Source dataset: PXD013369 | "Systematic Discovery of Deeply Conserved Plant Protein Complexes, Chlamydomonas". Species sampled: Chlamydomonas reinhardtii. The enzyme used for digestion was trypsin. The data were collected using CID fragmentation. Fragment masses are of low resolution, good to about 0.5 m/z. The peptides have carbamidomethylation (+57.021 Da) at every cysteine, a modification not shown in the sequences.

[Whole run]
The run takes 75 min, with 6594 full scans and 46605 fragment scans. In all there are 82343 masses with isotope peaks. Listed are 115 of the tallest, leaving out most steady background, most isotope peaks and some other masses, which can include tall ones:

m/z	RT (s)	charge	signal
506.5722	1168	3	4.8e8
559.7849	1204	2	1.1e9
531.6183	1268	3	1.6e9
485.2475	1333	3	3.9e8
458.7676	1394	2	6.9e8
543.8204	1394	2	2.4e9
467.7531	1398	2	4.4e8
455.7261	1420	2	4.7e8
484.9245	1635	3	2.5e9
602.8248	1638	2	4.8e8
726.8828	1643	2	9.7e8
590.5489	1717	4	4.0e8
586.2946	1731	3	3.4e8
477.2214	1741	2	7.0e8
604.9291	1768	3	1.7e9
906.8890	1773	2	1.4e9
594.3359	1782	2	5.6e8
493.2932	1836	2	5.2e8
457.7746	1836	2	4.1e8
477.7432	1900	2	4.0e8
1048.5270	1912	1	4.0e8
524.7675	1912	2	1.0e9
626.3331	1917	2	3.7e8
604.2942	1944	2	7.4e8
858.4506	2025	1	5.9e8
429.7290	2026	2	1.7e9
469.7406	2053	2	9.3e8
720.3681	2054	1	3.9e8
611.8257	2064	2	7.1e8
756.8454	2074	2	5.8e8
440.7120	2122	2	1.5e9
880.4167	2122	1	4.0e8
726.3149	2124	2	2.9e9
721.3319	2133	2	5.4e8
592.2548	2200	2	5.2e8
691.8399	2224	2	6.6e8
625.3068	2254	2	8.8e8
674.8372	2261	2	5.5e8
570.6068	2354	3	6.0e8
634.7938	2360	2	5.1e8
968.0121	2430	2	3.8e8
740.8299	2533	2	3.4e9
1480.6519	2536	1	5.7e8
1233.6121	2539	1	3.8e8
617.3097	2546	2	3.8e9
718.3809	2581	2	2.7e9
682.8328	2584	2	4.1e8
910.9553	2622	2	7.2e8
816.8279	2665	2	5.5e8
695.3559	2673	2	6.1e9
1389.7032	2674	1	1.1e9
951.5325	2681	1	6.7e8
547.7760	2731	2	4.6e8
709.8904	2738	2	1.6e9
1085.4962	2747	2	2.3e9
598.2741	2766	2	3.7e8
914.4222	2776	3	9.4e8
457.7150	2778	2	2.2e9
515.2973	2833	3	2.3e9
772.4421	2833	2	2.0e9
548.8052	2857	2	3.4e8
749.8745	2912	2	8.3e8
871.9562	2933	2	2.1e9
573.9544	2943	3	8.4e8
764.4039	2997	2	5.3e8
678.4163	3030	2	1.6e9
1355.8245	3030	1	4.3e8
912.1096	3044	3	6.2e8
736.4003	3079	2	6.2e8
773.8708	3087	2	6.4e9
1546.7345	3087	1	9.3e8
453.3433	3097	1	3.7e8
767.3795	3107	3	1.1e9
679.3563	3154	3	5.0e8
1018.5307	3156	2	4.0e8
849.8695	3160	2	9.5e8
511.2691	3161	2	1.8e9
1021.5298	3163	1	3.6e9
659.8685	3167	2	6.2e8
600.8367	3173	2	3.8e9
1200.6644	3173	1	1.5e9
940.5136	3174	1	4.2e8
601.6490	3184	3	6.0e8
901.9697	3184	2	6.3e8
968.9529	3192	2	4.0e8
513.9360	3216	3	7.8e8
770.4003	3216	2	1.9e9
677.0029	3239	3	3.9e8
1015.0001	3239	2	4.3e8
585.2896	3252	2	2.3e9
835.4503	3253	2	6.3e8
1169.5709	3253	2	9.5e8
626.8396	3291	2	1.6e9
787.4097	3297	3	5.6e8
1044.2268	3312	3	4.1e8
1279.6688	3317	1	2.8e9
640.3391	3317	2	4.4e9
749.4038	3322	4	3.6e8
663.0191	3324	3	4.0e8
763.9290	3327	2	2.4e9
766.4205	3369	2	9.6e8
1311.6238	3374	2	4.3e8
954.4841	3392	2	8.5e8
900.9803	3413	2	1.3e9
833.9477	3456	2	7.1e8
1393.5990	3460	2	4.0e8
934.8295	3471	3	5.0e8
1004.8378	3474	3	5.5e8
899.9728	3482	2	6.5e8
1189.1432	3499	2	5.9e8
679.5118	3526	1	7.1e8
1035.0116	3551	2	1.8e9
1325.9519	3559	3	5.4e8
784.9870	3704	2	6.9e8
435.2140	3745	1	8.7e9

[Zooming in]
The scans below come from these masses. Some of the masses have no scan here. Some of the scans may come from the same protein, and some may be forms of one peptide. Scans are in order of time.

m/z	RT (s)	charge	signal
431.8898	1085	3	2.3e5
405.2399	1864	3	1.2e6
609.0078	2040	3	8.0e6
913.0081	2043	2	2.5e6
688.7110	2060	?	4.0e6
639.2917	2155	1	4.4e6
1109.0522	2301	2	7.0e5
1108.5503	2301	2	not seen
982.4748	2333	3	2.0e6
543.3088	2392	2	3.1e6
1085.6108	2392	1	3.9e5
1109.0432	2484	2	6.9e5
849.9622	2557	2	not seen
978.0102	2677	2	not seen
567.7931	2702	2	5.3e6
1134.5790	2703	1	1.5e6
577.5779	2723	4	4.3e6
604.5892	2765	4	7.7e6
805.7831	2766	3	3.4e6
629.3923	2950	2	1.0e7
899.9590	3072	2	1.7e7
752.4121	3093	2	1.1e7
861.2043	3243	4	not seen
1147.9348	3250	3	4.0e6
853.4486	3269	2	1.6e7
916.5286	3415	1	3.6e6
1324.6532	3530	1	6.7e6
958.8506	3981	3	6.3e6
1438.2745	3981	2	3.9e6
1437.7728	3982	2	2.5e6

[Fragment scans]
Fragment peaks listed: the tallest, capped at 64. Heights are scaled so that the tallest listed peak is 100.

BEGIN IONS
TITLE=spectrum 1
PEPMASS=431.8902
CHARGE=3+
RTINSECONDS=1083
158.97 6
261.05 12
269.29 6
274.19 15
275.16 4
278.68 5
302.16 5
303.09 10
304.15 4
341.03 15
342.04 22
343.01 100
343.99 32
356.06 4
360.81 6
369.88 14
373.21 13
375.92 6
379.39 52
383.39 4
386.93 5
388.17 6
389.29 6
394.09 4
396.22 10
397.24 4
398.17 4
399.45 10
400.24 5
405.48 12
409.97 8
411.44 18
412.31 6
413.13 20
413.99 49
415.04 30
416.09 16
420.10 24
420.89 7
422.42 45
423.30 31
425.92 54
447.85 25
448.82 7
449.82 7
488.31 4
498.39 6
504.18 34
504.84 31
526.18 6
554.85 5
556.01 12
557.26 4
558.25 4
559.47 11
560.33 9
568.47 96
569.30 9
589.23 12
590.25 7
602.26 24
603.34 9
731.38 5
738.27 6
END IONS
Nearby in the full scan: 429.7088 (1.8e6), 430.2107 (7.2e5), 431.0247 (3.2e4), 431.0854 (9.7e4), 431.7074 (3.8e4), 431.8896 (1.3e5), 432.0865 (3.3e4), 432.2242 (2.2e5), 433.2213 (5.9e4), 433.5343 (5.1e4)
Top hit: GTQLRPDTSYR (65%)
From: tripeptidyl-peptidase II (CHLRE_16g675350v5, A0A2K3CVF8), if the peptide is right
Fragment assignments: y9 2+ 568.47; precursor-H2O 3+ 425.92; y9 3+ 379.39; y8 2+ 504.18; y7 2+ 447.85; y10 3+ 413.13; y6 2+ 369.88; y9-H2O 2+ 559.47; y6 738.27; b2 158.97; y4 526.18; b5 2+ 278.68

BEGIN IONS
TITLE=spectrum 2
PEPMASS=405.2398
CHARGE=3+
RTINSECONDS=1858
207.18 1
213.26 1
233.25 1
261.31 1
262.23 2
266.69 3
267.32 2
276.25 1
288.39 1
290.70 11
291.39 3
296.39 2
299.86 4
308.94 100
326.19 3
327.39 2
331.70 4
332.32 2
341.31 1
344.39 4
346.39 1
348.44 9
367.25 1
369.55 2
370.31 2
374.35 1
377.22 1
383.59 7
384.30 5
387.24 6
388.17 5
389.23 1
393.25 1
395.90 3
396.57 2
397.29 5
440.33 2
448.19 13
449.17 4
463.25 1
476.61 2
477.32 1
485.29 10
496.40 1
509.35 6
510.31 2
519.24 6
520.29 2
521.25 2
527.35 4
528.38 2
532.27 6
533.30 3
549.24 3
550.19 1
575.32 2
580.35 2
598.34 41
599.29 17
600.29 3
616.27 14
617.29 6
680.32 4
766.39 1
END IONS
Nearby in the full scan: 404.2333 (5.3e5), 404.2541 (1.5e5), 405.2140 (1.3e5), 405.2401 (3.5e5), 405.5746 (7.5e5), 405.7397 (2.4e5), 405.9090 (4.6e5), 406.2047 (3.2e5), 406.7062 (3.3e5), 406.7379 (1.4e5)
Top hit: KVLVSAPAWSR (99%)
From: tripeptidyl-peptidase II (CHLRE_16g675350v5, A0A2K3CVF8)
Fragment assignments: y5 2+ 308.94; b6 598.34; b6 13C 599.29; y5 616.27; y3 448.19; b6-H2O 2+ 290.70; b7 2+ 348.44; y5 13C 617.29; y4 519.24; b5-H2O 509.35; b5 527.35; y3 13C 449.17; b4 440.33; b5 13C 528.38

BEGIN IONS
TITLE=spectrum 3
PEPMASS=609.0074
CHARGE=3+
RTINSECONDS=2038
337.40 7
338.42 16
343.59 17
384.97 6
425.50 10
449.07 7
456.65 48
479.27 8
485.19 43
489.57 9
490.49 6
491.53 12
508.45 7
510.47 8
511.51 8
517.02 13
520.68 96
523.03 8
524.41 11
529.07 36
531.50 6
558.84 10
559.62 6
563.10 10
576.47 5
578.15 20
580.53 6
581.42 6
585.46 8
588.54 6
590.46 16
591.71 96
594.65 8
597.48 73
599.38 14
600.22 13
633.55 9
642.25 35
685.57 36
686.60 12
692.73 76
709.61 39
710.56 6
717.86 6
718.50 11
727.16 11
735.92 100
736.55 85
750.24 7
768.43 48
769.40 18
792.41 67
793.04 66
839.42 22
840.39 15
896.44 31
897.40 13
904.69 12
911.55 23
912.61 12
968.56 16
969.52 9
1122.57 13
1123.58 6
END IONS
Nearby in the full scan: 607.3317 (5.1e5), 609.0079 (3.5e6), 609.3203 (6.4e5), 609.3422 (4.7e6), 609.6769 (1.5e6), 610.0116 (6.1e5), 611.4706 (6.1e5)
Top hit: QLLSTQDAGPEPVTLKK (99%)
From: tripeptidyl-peptidase II (CHLRE_16g675350v5, A0A2K3CVF8)
Fragment assignments: y14 2+ 735.92; y10 2+ 520.68; y13 2+ 692.73; y15 2+ 792.41; b7-H2O 768.43; y8 2+ 456.65; y9 2+ 485.19; y6 685.57; y15 3+ 529.07; y12 2+ 642.25; y8 911.55; y11 2+ 578.15; y9 968.56; b11-H2O 1122.57; y6 13C 686.60; y8 13C 912.61; y4 489.57; y9 13C 969.52; y10-H2O 2+ 511.51; b11-H2O 13C 1123.58; y5 588.54

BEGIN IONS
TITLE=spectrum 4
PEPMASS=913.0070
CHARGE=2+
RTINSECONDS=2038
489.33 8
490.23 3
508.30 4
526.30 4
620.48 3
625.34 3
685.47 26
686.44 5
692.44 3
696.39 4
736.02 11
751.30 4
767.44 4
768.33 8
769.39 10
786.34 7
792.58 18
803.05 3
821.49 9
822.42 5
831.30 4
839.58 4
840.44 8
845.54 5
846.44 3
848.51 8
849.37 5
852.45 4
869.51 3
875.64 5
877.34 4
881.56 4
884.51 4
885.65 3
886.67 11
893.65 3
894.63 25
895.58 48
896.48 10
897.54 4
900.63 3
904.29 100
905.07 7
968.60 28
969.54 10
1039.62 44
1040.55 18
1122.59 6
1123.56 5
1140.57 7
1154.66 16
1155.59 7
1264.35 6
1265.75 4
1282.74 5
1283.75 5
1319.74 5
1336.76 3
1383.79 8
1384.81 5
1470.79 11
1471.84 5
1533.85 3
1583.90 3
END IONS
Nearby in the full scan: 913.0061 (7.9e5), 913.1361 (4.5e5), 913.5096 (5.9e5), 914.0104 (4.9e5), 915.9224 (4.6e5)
Same neutral mass as scan 3, in a different charge state and at about the same time. The peaks in common include scan 3's y4, y6, y9, y13 2+, y14 2+ and y15 2+.
Top hit: QLLSTQDAGPEPVTLKK (99%)
From: tripeptidyl-peptidase II (CHLRE_16g675350v5, A0A2K3CVF8)
Fragment assignments: precursor-H2O 2+ 904.29; y10 1039.62; y9 968.60; y6 685.47; y8-NH3 894.63; y15 2+ 792.58; y10 13C 1040.55; y11 1154.66; y14 2+ 736.02; y14 1470.79; b7-NH3 769.39; y9 13C 969.54; y4 489.33; b8-NH3 840.44; y13 1383.79; b7-H2O 768.33; y11 13C 1155.59; b11 1140.57; b7 786.34; b11-H2O 1122.59; y12 1282.74; y6 13C 686.44; y12 13C 1283.75; b13-NH3 1319.74; y14 13C 1471.84; y13 13C 1384.81; y12-NH3 1265.75; b5-NH3 526.30; b8-H2O 839.58; b15-NH3 1533.85; b13 1336.76; y13 2+ 692.44; y4 13C 490.23; y15 1583.90; y8-H2O 893.65

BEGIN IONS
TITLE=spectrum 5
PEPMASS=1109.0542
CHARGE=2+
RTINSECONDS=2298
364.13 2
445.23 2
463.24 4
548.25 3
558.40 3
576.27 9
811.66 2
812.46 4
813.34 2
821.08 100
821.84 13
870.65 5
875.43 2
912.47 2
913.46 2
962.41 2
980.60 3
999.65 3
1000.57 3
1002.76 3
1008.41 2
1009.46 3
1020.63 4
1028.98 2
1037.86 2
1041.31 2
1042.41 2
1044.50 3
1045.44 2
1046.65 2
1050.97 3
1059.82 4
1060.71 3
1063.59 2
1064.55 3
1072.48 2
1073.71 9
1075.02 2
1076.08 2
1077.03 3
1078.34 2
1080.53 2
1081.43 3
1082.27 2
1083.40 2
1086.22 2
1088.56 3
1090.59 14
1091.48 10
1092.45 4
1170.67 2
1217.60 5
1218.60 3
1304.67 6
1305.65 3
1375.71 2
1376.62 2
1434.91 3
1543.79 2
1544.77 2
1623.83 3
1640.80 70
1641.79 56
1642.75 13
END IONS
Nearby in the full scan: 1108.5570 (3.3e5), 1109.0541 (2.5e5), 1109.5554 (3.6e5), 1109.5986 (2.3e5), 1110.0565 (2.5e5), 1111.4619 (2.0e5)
Top hit: ISYLVPPAASPSSASGGGNGNGGAK at M+1 (90%)
From: tripeptidyl-peptidase II (CHLRE_16g675350v5, A0A2K3CVF8)
Fragment assignments: y20 2+ 821.08; y20 1640.80; y20 13C 1641.79; b5 576.27; y16 1304.67; y15 1217.60; y21 2+ 870.65; y15 13C 1218.60; b5-H2O 558.40; y16 13C 1305.65; a5 548.25; y20-NH3 1623.83; b10 999.65; b3 364.13; y19 1543.79; b9 912.47; y17 1375.71; y17 13C 1376.62; y11 875.43; y19 13C 1544.77

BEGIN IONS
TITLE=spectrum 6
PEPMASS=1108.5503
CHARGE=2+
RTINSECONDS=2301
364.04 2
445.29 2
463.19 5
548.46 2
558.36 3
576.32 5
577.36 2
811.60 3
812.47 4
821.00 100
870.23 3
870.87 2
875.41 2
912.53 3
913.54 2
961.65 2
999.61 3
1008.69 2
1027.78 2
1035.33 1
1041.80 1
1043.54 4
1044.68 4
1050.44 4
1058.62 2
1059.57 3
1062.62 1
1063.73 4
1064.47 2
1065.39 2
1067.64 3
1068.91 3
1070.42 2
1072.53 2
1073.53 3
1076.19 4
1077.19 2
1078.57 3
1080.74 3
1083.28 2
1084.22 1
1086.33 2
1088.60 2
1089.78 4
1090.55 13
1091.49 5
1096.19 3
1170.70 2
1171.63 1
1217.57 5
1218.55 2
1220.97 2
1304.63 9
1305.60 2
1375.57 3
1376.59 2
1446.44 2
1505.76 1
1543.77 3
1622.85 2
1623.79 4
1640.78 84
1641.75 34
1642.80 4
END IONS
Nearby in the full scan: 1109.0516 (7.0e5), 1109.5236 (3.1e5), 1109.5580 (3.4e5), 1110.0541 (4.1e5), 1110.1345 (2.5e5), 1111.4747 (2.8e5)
Top hit: ISYLVPPAASPSSASGGGNGNGGAK (90%)
From: tripeptidyl-peptidase II (CHLRE_16g675350v5, A0A2K3CVF8)
Fragment assignments: y20 2+ 821.00; y20 1640.78; y20 13C 1641.75; y16 1304.63; y15 1217.57; b5 576.32; y20-NH3 1623.79; b10 999.61; y17 1375.57; b5-H2O 558.36; y19 1543.77; b11-H2O 1078.57; b9 912.53; y23 2+ 1008.69; y15 13C 1218.55; b5 13C 577.36; y20-H2O 1622.85; y17 13C 1376.59; a5 548.46; y11 875.41; y16 13C 1305.60; b9 13C 913.54

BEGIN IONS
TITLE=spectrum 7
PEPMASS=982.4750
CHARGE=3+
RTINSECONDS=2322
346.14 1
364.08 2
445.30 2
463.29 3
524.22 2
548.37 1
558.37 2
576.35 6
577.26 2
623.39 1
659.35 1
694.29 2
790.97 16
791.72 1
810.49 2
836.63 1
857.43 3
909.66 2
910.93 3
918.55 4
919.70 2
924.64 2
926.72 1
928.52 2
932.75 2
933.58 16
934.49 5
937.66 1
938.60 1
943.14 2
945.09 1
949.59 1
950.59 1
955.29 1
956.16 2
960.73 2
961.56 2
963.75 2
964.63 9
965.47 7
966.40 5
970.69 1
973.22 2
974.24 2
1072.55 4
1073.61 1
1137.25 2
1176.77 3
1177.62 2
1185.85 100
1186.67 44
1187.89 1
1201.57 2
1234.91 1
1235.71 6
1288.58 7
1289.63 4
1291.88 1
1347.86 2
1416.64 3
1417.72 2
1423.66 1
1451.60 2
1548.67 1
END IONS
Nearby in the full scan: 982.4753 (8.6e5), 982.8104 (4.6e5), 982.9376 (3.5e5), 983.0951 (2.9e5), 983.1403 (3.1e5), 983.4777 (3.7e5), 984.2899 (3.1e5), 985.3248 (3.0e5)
Top hit: ISYLVPPAASPSSASGGGNGN[+0.9840]GGAKDDAAVEK (30%); else ISYLVPPAASPSSASGGGN[+0.9840]GNGGAKDDAAVEK (15%)
These differ only in where the modification sits.
From: tripeptidyl-peptidase II (CHLRE_16g675350v5, A0A2K3CVF8), if the peptide is right
Fragment assignments (first sequence): y27 2+ 1185.85; y27 3+ 790.97; b5 576.35; y31 2+ 1416.64; y27-H2O 2+ 1176.77; y26 2+ 1137.25; b5-H2O 558.37; b5 13C 577.26

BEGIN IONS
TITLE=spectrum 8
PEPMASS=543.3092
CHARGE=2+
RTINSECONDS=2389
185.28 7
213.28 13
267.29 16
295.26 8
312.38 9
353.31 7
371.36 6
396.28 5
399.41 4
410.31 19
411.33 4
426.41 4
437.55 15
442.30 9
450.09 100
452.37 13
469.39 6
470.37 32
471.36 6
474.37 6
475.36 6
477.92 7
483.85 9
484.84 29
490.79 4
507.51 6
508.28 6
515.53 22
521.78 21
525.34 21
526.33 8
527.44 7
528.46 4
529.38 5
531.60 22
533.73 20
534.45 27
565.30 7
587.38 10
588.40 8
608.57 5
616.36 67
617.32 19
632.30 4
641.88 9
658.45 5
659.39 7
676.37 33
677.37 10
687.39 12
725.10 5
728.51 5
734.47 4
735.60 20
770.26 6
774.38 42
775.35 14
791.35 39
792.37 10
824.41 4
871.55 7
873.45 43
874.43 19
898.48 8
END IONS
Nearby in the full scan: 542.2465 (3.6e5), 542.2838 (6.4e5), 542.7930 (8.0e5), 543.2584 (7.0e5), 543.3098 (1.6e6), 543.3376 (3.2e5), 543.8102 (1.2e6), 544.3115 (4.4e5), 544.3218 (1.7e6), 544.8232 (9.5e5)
Compared with scan 2, this peptide measures about 128.09 Da lighter. The peaks in common include scan 2's y5. Moved by the same mass: that scan's b4 to 312.38 (b3 here), b5 to 399.41 (b4 here), b6 to 470.37 (b5 here).
Top hit: VLVSAPAWSR (99%)
From: tripeptidyl-peptidase II (CHLRE_16g675350v5, A0A2K3CVF8)
Fragment assignments: y5 616.36; y8 873.45; y7 774.38; b5 470.37; precursor-H2O 2+ 534.45; y8 13C 874.43; y5 13C 617.32; y8 2+ 437.55; y7 13C 775.35; b2 213.28; b5-H2O 452.37; y6 687.39; b3 312.38; a5 442.30; b3-NH3 295.26; a2 185.28; a4 371.36; b5 13C 471.36; b4 399.41; b8 824.41

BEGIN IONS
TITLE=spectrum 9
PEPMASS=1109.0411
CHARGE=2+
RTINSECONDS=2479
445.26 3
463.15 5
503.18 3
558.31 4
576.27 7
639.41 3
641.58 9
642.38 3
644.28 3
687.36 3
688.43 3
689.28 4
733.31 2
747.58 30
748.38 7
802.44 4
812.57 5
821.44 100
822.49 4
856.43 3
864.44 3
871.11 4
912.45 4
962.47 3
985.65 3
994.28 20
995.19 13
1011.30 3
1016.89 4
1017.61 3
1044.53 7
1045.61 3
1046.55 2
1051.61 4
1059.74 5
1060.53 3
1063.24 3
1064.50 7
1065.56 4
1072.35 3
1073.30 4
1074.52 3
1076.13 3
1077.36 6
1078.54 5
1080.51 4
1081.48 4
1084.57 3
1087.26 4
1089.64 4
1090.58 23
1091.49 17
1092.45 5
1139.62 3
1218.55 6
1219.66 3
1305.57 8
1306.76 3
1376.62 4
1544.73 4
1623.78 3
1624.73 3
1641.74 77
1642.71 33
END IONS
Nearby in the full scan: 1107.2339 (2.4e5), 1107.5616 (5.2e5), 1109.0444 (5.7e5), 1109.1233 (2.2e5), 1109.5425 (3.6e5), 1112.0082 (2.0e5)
Relative to scan 6, this peptide measures about 0.98 Da heavier. Shared peaks include scan 6's b5, b9 and y20 2+.
Top hit: ISYLVPPAASPSSASGGGN[+0.9840]GNGGAK (55%); else ISYLVPPAASPSSASGGGNGN[+0.9840]GGAK (15%)
These differ only in where the modification sits.
From: tripeptidyl-peptidase II (CHLRE_16g675350v5, A0A2K3CVF8), if the peptide is right
Fragment assignments (first sequence): y20 2+ 821.44; y20 1641.74; y20 13C 1642.71; y16 1305.57; b5 576.27; y15 1218.55; b5-H2O 558.31; b9 912.45; y17 1376.62; y19 1544.73; y20-H2O 1623.78; y15 13C 1219.66; y16 13C 1306.76; y6 503.18

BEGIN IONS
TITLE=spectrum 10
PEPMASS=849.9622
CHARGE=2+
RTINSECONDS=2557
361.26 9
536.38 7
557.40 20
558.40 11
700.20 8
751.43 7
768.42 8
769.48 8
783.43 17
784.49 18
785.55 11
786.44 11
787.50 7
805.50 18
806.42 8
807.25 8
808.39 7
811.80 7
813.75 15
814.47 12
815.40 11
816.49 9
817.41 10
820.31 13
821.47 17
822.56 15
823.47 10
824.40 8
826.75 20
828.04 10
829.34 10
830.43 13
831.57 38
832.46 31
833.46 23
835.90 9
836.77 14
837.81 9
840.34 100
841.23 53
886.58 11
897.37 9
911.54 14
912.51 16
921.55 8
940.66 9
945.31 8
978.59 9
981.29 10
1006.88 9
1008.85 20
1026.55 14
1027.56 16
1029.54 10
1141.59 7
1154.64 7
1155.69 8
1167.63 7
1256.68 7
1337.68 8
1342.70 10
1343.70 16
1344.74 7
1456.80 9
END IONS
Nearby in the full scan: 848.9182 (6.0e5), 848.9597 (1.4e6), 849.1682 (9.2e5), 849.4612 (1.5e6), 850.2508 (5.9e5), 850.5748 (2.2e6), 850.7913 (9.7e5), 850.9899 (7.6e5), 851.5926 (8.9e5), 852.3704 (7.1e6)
Top hit: QLLSTQDAGPEPVTLK at M+2 (90%); else QLLSTQ[+0.9840]DAGPEPVTLK at M+1 (5%)
Either deamidation, or the instrument picked a heavier isotope.
From: tripeptidyl-peptidase II (CHLRE_16g675350v5, A0A2K3CVF8)
Fragment assignments (first sequence): y5 557.40; y7 783.43; y9 911.54; y10 1026.55; b7 786.44; y13 1342.70; y3 361.26; b9-NH3 897.37; b7-H2O 768.42; b7 13C 787.50; y11 1154.64

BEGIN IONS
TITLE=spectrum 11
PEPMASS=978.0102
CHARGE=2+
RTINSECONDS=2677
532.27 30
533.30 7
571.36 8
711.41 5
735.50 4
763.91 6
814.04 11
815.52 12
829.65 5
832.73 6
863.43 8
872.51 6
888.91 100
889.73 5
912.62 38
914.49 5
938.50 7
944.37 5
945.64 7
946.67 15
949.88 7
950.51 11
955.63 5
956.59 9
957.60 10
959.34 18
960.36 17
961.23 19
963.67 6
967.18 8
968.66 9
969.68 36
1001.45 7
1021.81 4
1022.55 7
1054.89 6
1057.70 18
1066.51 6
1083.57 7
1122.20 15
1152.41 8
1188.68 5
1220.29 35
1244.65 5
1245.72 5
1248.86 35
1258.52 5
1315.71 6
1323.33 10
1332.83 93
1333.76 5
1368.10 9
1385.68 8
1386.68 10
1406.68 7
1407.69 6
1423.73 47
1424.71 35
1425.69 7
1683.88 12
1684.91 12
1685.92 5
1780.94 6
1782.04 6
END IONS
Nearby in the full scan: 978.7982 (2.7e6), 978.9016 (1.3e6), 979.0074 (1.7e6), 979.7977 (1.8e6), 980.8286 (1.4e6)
Top hit: RDAILAAGGGGGSPAGDMLLR (90%)
From: tripeptidyl-peptidase II (CHLRE_16g675350v5, A0A2K3CVF8)
Fragment assignments: b17 1423.73; b17 13C 1424.71; y4 532.27; y9 959.34; y19 1683.88; y19 13C 1684.91; y16 1386.68; b17-NH3 1406.68; y4 13C 533.30; b13 1083.57; b17-NH3 13C 1407.69; b13-NH3 1066.51; y8 872.51; y15 1315.71; b7 711.41; y14 1244.65; y14 13C 1245.72

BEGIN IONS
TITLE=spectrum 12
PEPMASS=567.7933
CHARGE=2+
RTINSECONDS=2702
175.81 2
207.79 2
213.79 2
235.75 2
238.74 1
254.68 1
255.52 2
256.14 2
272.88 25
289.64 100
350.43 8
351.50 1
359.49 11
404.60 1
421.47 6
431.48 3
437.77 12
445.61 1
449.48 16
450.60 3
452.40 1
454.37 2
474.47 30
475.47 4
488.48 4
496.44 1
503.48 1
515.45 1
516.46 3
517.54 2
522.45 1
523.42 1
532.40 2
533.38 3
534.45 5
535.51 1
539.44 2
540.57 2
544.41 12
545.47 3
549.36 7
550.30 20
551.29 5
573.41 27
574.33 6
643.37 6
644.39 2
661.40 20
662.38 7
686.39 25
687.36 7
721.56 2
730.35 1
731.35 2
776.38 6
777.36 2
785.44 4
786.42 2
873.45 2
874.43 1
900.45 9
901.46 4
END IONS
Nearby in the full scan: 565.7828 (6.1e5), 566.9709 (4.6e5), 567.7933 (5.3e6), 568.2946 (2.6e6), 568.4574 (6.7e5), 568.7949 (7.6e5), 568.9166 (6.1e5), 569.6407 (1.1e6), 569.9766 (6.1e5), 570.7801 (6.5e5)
Top hit: SFDVLVDPSR (99%)
From: tripeptidyl-peptidase II (CHLRE_16g675350v5, A0A2K3CVF8)
Fragment assignments: y4 474.47; y5 573.41; y6 686.39; b6 661.40; b4 449.48; b5-H2O 544.41; y3 359.49; y8 900.45; b3 350.43; y6 13C 687.36; b6 13C 662.38; y5 13C 574.33; a4 421.47; b7 776.38; b6-H2O 643.37; a5 534.45; y7 785.44; y4 13C 475.47; y8 13C 901.46; b4 13C 450.60; b5-H2O 13C 545.47; b7 13C 777.36; b6-H2O 13C 644.39; y7 13C 786.42; b3 13C 351.50

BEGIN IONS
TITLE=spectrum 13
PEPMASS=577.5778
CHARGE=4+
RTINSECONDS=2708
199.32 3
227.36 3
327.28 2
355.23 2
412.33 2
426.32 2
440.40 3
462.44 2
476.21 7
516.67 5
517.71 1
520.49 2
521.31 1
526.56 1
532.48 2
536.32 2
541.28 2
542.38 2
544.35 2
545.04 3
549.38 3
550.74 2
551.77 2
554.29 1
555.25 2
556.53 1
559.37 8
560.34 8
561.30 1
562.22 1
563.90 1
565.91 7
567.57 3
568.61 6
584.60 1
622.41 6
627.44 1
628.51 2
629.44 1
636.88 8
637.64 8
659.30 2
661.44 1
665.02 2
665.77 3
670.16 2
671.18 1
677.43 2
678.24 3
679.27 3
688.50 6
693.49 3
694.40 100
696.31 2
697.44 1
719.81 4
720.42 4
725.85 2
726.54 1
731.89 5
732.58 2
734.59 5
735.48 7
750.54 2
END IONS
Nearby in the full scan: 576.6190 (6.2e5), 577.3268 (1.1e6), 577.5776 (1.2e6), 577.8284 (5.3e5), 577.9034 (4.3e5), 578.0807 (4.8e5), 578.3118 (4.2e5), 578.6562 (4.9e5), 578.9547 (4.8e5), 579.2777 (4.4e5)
Top hit: LLSELTSAHPGHLPLLTEHLK at M+1 (99%)
From: tripeptidyl-peptidase II (CHLRE_16g675350v5, A0A2K3CVF8)
Fragment assignments: y19 3+ 694.40

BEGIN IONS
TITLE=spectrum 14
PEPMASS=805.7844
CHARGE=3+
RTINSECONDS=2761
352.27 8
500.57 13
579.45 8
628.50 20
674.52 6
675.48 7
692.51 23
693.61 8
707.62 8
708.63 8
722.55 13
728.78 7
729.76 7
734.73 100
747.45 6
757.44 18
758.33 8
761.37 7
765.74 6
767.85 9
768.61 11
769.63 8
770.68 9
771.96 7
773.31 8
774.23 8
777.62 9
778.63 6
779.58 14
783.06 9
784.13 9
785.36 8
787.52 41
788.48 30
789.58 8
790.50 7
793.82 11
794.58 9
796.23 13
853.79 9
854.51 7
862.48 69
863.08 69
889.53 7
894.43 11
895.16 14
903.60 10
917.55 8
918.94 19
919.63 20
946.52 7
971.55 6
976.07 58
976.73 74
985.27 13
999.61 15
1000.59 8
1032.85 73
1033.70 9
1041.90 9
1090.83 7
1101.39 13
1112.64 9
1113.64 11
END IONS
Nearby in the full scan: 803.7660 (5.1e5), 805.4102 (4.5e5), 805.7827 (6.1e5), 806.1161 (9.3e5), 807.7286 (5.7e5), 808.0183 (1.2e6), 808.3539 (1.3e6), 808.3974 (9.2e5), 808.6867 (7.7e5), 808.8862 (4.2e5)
Top hit: LTHLNIPLRPSESSLEPLTAAR (99%)
From: tripeptidyl-peptidase II (CHLRE_16g675350v5, A0A2K3CVF8)
Fragment assignments: y20 3+ 734.73; y19 2+ 1032.85; y16 2+ 862.48; y18 2+ 976.07; b6 692.51; y6 628.50; y17 2+ 918.94; y7 or y14 2+ 757.44; b18 2+ 999.61; y20 2+ 1101.39; b16 2+ 894.43; b5 579.45; b3 352.27; b6 13C 693.61; b6-NH3 675.48; b6-H2O 674.52

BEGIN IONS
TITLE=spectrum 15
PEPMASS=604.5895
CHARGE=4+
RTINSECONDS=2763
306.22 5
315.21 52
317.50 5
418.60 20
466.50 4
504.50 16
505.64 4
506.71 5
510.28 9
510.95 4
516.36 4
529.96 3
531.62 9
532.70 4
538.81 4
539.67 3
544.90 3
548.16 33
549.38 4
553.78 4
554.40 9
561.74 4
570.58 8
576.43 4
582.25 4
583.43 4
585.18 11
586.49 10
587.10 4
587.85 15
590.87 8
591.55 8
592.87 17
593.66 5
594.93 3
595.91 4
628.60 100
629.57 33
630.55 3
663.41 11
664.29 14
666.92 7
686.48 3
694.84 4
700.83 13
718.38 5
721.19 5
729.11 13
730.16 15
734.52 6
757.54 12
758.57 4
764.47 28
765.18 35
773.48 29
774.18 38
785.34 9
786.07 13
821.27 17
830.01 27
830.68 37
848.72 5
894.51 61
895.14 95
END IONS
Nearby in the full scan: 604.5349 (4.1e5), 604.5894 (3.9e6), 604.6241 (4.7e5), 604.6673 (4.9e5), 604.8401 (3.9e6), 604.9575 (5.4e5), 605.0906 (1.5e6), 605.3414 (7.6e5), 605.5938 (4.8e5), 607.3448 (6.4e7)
Top hit: LTHLNIPLRPSESSLEPLTAAR (99%)
From: tripeptidyl-peptidase II (CHLRE_16g675350v5, A0A2K3CVF8)
Fragment assignments: y6 628.60; b16 2+ 894.51; y6 13C 629.57; b14 2+ 773.48; b15 2+ 830.01; y4 418.60; b15-H2O 2+ 821.27; b13 2+ 730.16; b19 3+ 700.83; y7 757.54; y5 531.62; y3 317.50; y7 13C 758.57; y5 13C 532.70

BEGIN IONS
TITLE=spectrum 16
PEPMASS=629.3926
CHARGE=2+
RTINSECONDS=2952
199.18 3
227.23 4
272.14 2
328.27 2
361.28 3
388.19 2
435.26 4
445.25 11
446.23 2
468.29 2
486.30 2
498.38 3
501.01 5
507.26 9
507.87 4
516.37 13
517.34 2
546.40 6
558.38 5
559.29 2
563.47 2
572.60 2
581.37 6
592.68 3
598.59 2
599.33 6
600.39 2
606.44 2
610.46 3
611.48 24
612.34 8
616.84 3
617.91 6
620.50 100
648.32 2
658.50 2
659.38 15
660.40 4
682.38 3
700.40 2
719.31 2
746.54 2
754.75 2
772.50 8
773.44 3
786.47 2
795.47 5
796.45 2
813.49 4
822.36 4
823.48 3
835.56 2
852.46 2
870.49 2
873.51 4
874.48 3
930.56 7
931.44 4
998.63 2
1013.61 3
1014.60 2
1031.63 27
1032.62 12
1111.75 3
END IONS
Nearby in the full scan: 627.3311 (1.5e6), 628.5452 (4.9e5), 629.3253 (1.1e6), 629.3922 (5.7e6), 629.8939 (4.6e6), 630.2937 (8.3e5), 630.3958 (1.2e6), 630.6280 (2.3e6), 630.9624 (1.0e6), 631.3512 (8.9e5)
Top hit: LLTGTLTLGQLK (99%)
From: tripeptidyl-peptidase II (CHLRE_16g675350v5, A0A2K3CVF8)
Fragment assignments: precursor-H2O 2+ 620.50; y10 1031.63; y6 659.38; y10 2+ 516.37; y10 13C 1032.62; y4 445.25; y10-H2O 2+ 507.26; y7 772.50; y9 930.56; b6-H2O 581.37; b6 599.33; b8-H2O 795.47; y5 558.38; y6 13C 660.40; b2 227.23; b8 813.49; y8 873.51; y9 13C 931.44; y10-H2O 1013.61; y7 13C 773.44; b11 1111.75; a2 199.18; b7-H2O 682.38; y4 13C 446.23; b5-H2O 468.29; b10 998.63; b6 13C 600.39; b3 328.27; y5 13C 559.29; y3 388.19; b5 486.30; b9 870.49; b7 700.40

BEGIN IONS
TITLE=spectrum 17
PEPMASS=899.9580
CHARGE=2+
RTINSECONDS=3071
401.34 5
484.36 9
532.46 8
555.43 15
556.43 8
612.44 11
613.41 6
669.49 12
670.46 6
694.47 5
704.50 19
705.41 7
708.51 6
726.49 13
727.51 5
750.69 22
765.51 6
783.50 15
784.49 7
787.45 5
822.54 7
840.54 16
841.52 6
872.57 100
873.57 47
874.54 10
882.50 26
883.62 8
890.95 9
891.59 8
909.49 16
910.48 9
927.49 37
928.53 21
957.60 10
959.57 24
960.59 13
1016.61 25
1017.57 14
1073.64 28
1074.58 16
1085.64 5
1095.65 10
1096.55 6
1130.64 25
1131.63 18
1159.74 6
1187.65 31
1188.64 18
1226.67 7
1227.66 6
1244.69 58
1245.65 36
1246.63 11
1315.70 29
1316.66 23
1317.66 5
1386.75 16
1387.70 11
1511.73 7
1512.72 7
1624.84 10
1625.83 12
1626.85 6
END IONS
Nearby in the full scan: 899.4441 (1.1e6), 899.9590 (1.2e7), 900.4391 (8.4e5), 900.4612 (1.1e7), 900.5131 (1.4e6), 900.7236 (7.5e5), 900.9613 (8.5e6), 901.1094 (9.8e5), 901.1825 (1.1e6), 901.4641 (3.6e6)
Compared with scan 11, this peptide measures about 156.10 Da lighter. Shared peaks include scan 11's y4, y8, y9, y14, y15 and y16. Shifted by that mass: that scan's b7 to 555.43 (b6 here), b13 to 927.49 (b12 here).
Top hit: DAILAAGGGGGSPAGDMLLR (99%)
From: tripeptidyl-peptidase II (CHLRE_16g675350v5, A0A2K3CVF8)
Fragment assignments: y8 872.57; y14 1244.69; y8 13C 873.57; b12 927.49; y14 13C 1245.65; y13 1187.65; y15 1315.70; y11 1073.64; y10 1016.61; y12 1130.64; y9 959.57; y15 13C 1316.66; y17 2+ 750.69; b12 13C 928.53; y6 704.50; y13 13C 1188.64; y12 13C 1131.63; y11 13C 1074.58; b11 840.54; b12-H2O 909.49; y16 1386.75; b10 783.50; b6 555.43; y10 13C 1017.57; b9 726.49; y9 13C 960.59; b8 669.49; b19 13C 1625.83; b7 612.44; y16 13C 1387.70; b19 1624.84; b14 1095.65; b5 484.36; precursor-H2O 2+ 890.95; b12-H2O 13C 910.48; y4 532.46; y6 13C 705.41; b18 1511.73; y14-H2O 1226.67; b18 13C 1512.72; b11-H2O 822.54; b10 13C 784.49; b10-H2O 765.51; b9-H2O 708.51; b11 13C 841.52; b8 13C 670.46; b14 13C 1096.55; b7 13C 613.41; y3 401.34; b9 13C 727.51

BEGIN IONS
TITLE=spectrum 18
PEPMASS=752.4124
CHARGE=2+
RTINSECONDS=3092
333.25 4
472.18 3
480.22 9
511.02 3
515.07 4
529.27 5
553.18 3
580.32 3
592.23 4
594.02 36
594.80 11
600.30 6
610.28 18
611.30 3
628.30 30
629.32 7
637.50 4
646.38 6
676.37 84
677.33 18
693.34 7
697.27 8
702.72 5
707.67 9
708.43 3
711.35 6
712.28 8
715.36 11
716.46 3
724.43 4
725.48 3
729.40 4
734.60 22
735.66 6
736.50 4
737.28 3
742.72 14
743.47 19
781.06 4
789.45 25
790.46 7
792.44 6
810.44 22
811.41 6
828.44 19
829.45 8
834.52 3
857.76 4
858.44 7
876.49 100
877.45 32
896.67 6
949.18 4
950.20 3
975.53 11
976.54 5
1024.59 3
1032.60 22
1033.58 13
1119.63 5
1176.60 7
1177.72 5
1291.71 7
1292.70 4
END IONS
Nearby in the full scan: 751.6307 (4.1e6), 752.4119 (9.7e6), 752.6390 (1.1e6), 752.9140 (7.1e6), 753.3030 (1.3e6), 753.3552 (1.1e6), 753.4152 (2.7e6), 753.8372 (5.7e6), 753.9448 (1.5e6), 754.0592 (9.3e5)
Top hit: VLDGSGVSLPVFASR (99%)
From: tripeptidyl-peptidase II (CHLRE_16g675350v5, A0A2K3CVF8)
Fragment assignments: y8 876.49; y6 676.37; y8 13C 877.45; b7 628.30; y7 789.45; y10 1032.60; b9-H2O 810.44; precursor-H2O 2+ 743.47; b9 828.44; b7-H2O 610.28; y6 13C 677.33; y10 13C 1033.58; b8 715.36; y9 975.53; y4 480.22; b9 13C 829.45; b8-H2O 697.27; y8-H2O 858.44; y12 1176.60; b7 13C 629.32; y13 1291.71; y7 13C 790.46; a7 600.30; b9-H2O 13C 811.41; y13 2+ 646.38; y9 13C 976.54; y11 1119.63; b6 529.27; y12 13C 1177.72; y3 333.25; y13 13C 1292.70; b8 13C 716.46; b7-H2O 13C 611.30; b11 1024.59; b5 472.18

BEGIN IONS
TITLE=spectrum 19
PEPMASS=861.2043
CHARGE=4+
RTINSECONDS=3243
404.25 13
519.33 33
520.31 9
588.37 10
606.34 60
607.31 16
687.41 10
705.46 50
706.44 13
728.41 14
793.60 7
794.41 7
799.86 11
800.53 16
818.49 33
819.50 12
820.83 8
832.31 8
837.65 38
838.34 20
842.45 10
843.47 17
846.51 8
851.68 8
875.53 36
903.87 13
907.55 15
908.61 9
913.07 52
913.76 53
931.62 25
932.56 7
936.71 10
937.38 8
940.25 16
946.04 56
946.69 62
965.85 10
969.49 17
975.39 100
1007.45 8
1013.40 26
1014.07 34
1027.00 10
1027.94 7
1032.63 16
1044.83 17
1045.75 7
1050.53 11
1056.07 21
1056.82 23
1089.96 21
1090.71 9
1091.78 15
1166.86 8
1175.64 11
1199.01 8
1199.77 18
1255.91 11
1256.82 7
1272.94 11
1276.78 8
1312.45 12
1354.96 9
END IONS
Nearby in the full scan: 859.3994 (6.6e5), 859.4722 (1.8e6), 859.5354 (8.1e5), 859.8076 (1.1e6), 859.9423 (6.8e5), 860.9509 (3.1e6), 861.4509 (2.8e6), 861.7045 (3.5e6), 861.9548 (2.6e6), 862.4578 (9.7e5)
Top hit: YKPCLPLINHQIYDSPLESQLLLVSDGATR at M+1 (99%)
From: tripeptidyl-peptidase II (CHLRE_16g675350v5, A0A2K3CVF8)
Fragment assignments: y6 606.34; b24 3+ 946.04; b23 3+ or b15-H2O 2+ 913.07; y7 705.46; b21 3+ 837.65; b22 3+ 875.53; y8 818.49; y5 519.33; y9 931.62; b29 3+ 1089.96; y16 2+ 843.47; y6 13C 607.31; b18 2+ 1091.78; b18 3+ 728.41; y4 404.25; y7 13C 706.44; y8 13C 819.50; b22 2+ 1312.45; b21 2+ 1255.91; b20 3+ or y15 2+ 799.86; y6-H2O 588.37; y7-H2O 687.41; y5 13C 520.31; y9 13C 932.56

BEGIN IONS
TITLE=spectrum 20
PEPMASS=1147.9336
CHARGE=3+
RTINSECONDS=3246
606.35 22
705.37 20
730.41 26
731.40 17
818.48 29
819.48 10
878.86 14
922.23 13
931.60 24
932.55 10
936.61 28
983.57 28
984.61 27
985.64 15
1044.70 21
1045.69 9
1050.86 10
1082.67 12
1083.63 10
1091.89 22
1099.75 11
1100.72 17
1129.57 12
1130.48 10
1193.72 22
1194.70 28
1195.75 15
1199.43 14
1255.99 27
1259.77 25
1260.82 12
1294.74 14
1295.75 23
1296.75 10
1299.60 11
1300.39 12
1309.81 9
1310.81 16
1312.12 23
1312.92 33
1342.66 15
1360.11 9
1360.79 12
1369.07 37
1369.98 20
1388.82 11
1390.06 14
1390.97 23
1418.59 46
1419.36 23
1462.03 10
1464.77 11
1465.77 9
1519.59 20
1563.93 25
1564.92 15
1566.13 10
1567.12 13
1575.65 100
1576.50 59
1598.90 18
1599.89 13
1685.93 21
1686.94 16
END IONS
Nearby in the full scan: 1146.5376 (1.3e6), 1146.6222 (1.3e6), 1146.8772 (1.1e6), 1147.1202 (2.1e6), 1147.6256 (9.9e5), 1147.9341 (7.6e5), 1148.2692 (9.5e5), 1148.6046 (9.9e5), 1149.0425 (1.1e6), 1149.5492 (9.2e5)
Top hit: YKPCLPLIN[+0.9840]HQIYDSPLESQLLLVSDGATR (50%); else YKPCLPLINHQIYDSPLESQLLLVSDGATR at M+1 (20%); else YKPCLPLINHQ[+0.9840]IYDSPLESQLLLVSDGATR (20%)
From: tripeptidyl-peptidase II (CHLRE_16g675350v5, A0A2K3CVF8)
Fragment assignments (first sequence): y28 2+ 1575.65; b24 2+ 1418.59; b23 2+ 1369.07; b22 2+ 1312.92; y8 818.48; y12 1259.77; y9 931.60; y25 2+ 1390.97; y6 606.35; y10 1044.70; y16 1685.93; y7 705.37; y15 1598.90; b9 1100.72; y16 13C 1686.94; y15 13C 1599.89; y12 13C 1260.82; b9-H2O 1082.67; y13 1388.82; y9 13C 932.55; y8 13C 819.48; y10 13C 1045.69

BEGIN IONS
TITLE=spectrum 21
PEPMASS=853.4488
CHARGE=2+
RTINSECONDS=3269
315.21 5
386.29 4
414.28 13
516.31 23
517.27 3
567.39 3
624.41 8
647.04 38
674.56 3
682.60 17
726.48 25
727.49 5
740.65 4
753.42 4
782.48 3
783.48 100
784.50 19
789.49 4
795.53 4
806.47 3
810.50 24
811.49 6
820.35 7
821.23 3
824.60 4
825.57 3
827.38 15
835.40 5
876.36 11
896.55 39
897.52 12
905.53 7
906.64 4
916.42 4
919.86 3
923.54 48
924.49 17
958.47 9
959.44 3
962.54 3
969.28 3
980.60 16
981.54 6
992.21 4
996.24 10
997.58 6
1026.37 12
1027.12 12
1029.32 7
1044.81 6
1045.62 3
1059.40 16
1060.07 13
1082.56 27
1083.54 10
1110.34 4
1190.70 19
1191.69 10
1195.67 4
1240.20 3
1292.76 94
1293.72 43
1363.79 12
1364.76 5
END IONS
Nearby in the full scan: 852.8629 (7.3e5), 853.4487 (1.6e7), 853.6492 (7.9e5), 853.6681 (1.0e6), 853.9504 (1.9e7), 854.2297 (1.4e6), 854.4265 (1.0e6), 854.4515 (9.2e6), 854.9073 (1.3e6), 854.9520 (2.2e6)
Top hit: AGDVAPLWLGPLPEDR (99%)
From: tripeptidyl-peptidase II (CHLRE_16g675350v5, A0A2K3CVF8)
Fragment assignments: y7 783.48; y11 1292.76; b9 923.54; y11 13C 1293.72; y8 896.55; y11 2+ 647.04; y9 1082.56; y6 726.48; b8 810.50; y4 516.31; b12 1190.70; y7 13C 784.50; y12 2+ 682.60; b9 13C 924.49; b10 980.60; b5 414.28; y12 1363.79; y8 13C 897.52; y9 13C 1083.54; b12 13C 1191.69; b7 624.41; b9-H2O 905.53; b8 13C 811.49; b10 13C 981.54; y12 13C 1364.76; a4 315.21; y6 13C 727.49; b9-H2O 13C 906.64; y10 1195.67; a5 386.29; y14 2+ 789.49; y4 13C 517.27; b10-H2O 962.54; a8 782.48

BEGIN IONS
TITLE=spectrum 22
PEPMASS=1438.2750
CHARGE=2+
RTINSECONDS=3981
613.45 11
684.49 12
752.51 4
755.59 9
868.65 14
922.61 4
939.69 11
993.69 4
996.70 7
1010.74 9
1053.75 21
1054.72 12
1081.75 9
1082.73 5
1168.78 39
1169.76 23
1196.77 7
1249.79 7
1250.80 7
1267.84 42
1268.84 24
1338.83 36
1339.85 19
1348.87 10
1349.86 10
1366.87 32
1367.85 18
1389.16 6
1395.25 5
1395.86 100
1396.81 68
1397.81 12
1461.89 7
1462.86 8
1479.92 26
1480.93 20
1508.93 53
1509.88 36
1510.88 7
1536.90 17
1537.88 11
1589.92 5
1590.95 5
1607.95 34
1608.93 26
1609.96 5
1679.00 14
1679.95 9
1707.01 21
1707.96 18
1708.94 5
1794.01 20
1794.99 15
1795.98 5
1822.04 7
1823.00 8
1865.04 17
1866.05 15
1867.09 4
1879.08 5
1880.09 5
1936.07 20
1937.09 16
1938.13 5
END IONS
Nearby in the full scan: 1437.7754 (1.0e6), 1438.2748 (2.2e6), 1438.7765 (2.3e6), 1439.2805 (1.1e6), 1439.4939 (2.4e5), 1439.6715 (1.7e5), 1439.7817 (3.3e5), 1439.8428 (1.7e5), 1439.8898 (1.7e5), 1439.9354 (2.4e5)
Top hit: NTAAGLAAVVAAADAVIGAVDGGALAAFYGVK at M+1 (95%)
From: tripeptidyl-peptidase II (CHLRE_16g675350v5, A0A2K3CVF8)
Fragment assignments: y15 1395.86; y15 13C 1396.81; y16 1508.93; y13 or b15 1267.84; y12 1168.78; y14 1338.83; y16 13C 1509.88; y17 1607.95; b16 1366.87; y17 13C 1608.93; b17 1479.92; y12 13C 1169.76; y11 or a13 1053.75; b20 1707.01; b17 13C 1480.93; y19 1794.01; b23 or y21 1936.07; y14 13C 1339.85; b16 13C 1367.85; b20 13C 1707.96; y20 1865.04; b18 1536.90; y19 13C 1794.99; y20 13C 1866.05; y18 1679.00; y8 or b10 868.65; y6 684.49; y9 or b11 939.69; b18 13C 1537.88; y5 613.45; b16-H2O 1348.87; b16-H2O 13C 1349.86; y18 13C 1679.95; y7 755.59; b13 1081.75; b12 1010.74; b17-NH3 1462.86; b21 13C 1823.00; b14 1196.77; b21 1822.04; y10 996.70; b17-H2O 1461.89; b22 1879.08; b22 13C 1880.09; b13 13C 1082.73; b9-NH3 752.51; b12-NH3 993.69

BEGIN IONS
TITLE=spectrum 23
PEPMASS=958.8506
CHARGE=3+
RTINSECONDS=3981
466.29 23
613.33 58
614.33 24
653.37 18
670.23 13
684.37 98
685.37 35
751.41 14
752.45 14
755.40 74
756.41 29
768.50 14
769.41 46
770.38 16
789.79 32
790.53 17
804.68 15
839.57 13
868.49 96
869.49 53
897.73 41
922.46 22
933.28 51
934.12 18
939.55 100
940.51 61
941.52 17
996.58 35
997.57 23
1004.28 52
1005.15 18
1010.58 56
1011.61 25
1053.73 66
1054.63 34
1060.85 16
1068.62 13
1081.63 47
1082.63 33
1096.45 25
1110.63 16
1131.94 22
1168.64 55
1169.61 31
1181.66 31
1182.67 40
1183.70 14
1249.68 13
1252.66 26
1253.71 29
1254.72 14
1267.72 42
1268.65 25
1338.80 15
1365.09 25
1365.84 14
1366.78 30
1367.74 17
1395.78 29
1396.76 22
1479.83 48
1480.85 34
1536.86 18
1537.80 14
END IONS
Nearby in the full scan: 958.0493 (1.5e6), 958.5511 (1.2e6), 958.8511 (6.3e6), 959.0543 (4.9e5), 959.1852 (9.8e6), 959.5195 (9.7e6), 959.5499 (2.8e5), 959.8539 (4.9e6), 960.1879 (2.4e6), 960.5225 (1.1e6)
Top hit: NTAAGLAAVVAAADAVIGAVDGGALAAFYGVK (99%)
From: tripeptidyl-peptidase II (CHLRE_16g675350v5, A0A2K3CVF8)
Fragment assignments: y9 or b11 939.55; y6 684.37; y8 or b10 868.49; y7 755.40; y23 2+ or y11 1053.73; y5 613.33; b12 1010.58; y12 1168.64; y22 2+ or b24 2+ 1004.28; y20 2+ 933.28; b17 1479.83; b13 1081.63; b9 769.41; y13 or b15 1267.72; y19 2+ 897.73; y10 996.58; y6 13C 685.37; b17 13C 1480.85; b13 13C 1082.63; y12 13C 1169.61; b16 1366.78; y15 1395.78; y7 13C 756.41; b26 2+ 1096.45; b12 13C 1011.61; b31 2+ 1365.09; y5 13C 614.33; y4 466.29; y10 13C 997.57; y15 13C 1396.76; b11-NH3 or y9-NH3 922.46; b27 2+ 1131.94; b8-NH3 653.37; b18 1536.86; b16 13C 1367.74; b25 2+ 1060.85; b9 13C 770.38; y14 1338.80; y17 2+ or b19 2+ 804.68; b18 13C 1537.80; b9-H2O 751.41; b15-H2O or y13-H2O 1249.68; b8 or y14 2+ 670.23

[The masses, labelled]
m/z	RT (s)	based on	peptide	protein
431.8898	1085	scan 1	GTQLRPDTSYR (uncertain)	tripeptidyl-peptidase II (A0A2K3CVF8), if the peptide is right
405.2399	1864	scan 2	KVLVSAPAWSR	tripeptidyl-peptidase II (A0A2K3CVF8)
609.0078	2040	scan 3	QLLSTQDAGPEPVTLKK	tripeptidyl-peptidase II (A0A2K3CVF8)
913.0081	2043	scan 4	QLLSTQDAGPEPVTLKK	tripeptidyl-peptidase II (A0A2K3CVF8)
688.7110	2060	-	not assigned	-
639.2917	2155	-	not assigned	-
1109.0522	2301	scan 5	ISYLVPPAASPSSASGGGNGNGGAK at M+1	tripeptidyl-peptidase II (A0A2K3CVF8)
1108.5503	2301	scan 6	ISYLVPPAASPSSASGGGNGNGGAK	tripeptidyl-peptidase II (A0A2K3CVF8)
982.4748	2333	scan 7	ISYLVPPAASPSSASGGGNGN[+0.9840]GGAKDDAAVEK (only a guess)	tripeptidyl-peptidase II (A0A2K3CVF8), if the peptide is right
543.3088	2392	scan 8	VLVSAPAWSR	tripeptidyl-peptidase II (A0A2K3CVF8)
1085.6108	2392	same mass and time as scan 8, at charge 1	VLVSAPAWSR	tripeptidyl-peptidase II (A0A2K3CVF8)
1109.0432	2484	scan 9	ISYLVPPAASPSSASGGGN[+0.9840]GNGGAK (uncertain)	tripeptidyl-peptidase II (A0A2K3CVF8), if the peptide is right
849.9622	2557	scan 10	QLLSTQDAGPEPVTLK at M+2	tripeptidyl-peptidase II (A0A2K3CVF8)
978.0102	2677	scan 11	RDAILAAGGGGGSPAGDMLLR	tripeptidyl-peptidase II (A0A2K3CVF8)
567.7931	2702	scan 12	SFDVLVDPSR	tripeptidyl-peptidase II (A0A2K3CVF8)
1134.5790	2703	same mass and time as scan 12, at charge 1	SFDVLVDPSR	tripeptidyl-peptidase II (A0A2K3CVF8)
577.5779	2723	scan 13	LLSELTSAHPGHLPLLTEHLK at M+1	tripeptidyl-peptidase II (A0A2K3CVF8)
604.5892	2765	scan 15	LTHLNIPLRPSESSLEPLTAAR	tripeptidyl-peptidase II (A0A2K3CVF8)
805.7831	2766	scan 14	LTHLNIPLRPSESSLEPLTAAR	tripeptidyl-peptidase II (A0A2K3CVF8)
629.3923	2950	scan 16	LLTGTLTLGQLK	tripeptidyl-peptidase II (A0A2K3CVF8)
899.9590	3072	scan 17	DAILAAGGGGGSPAGDMLLR	tripeptidyl-peptidase II (A0A2K3CVF8)
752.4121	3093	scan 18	VLDGSGVSLPVFASR	tripeptidyl-peptidase II (A0A2K3CVF8)
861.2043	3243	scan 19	YKPCLPLINHQIYDSPLESQLLLVSDGATR at M+1	tripeptidyl-peptidase II (A0A2K3CVF8)
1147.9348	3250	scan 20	YKPCLPLIN[+0.9840]HQIYDSPLESQLLLVSDGATR (modification uncertain)	tripeptidyl-peptidase II (A0A2K3CVF8)
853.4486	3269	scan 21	AGDVAPLWLGPLPEDR	tripeptidyl-peptidase II (A0A2K3CVF8)
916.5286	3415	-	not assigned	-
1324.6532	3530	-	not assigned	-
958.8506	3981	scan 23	NTAAGLAAVVAAADAVIGAVDGGALAAFYGVK	tripeptidyl-peptidase II (A0A2K3CVF8)
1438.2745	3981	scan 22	NTAAGLAAVVAAADAVIGAVDGGALAAFYGVK at M+1	tripeptidyl-peptidase II (A0A2K3CVF8)
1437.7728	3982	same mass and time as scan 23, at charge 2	NTAAGLAAVVAAADAVIGAVDGGALAAFYGVK	tripeptidyl-peptidase II (A0A2K3CVF8)

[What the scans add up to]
- Scans 2, 3, 4, 5, 6, 8, 10, 11, 12, 13, 14, 15, 16, 17, 18, 19, 20, 21, 22 and 23: 15 peptides of tripeptidyl-peptidase II (CHLRE_16g675350v5, A0A2K3CVF8). These scans cover residues 707-716, 932-942, 952-973, 999-1045, 1076-1127, 1137-1148, 1160-1184, 1226-1246 and 1257-1288 of its 1492 residues. Scans 1, 7 and 9 may belong here too.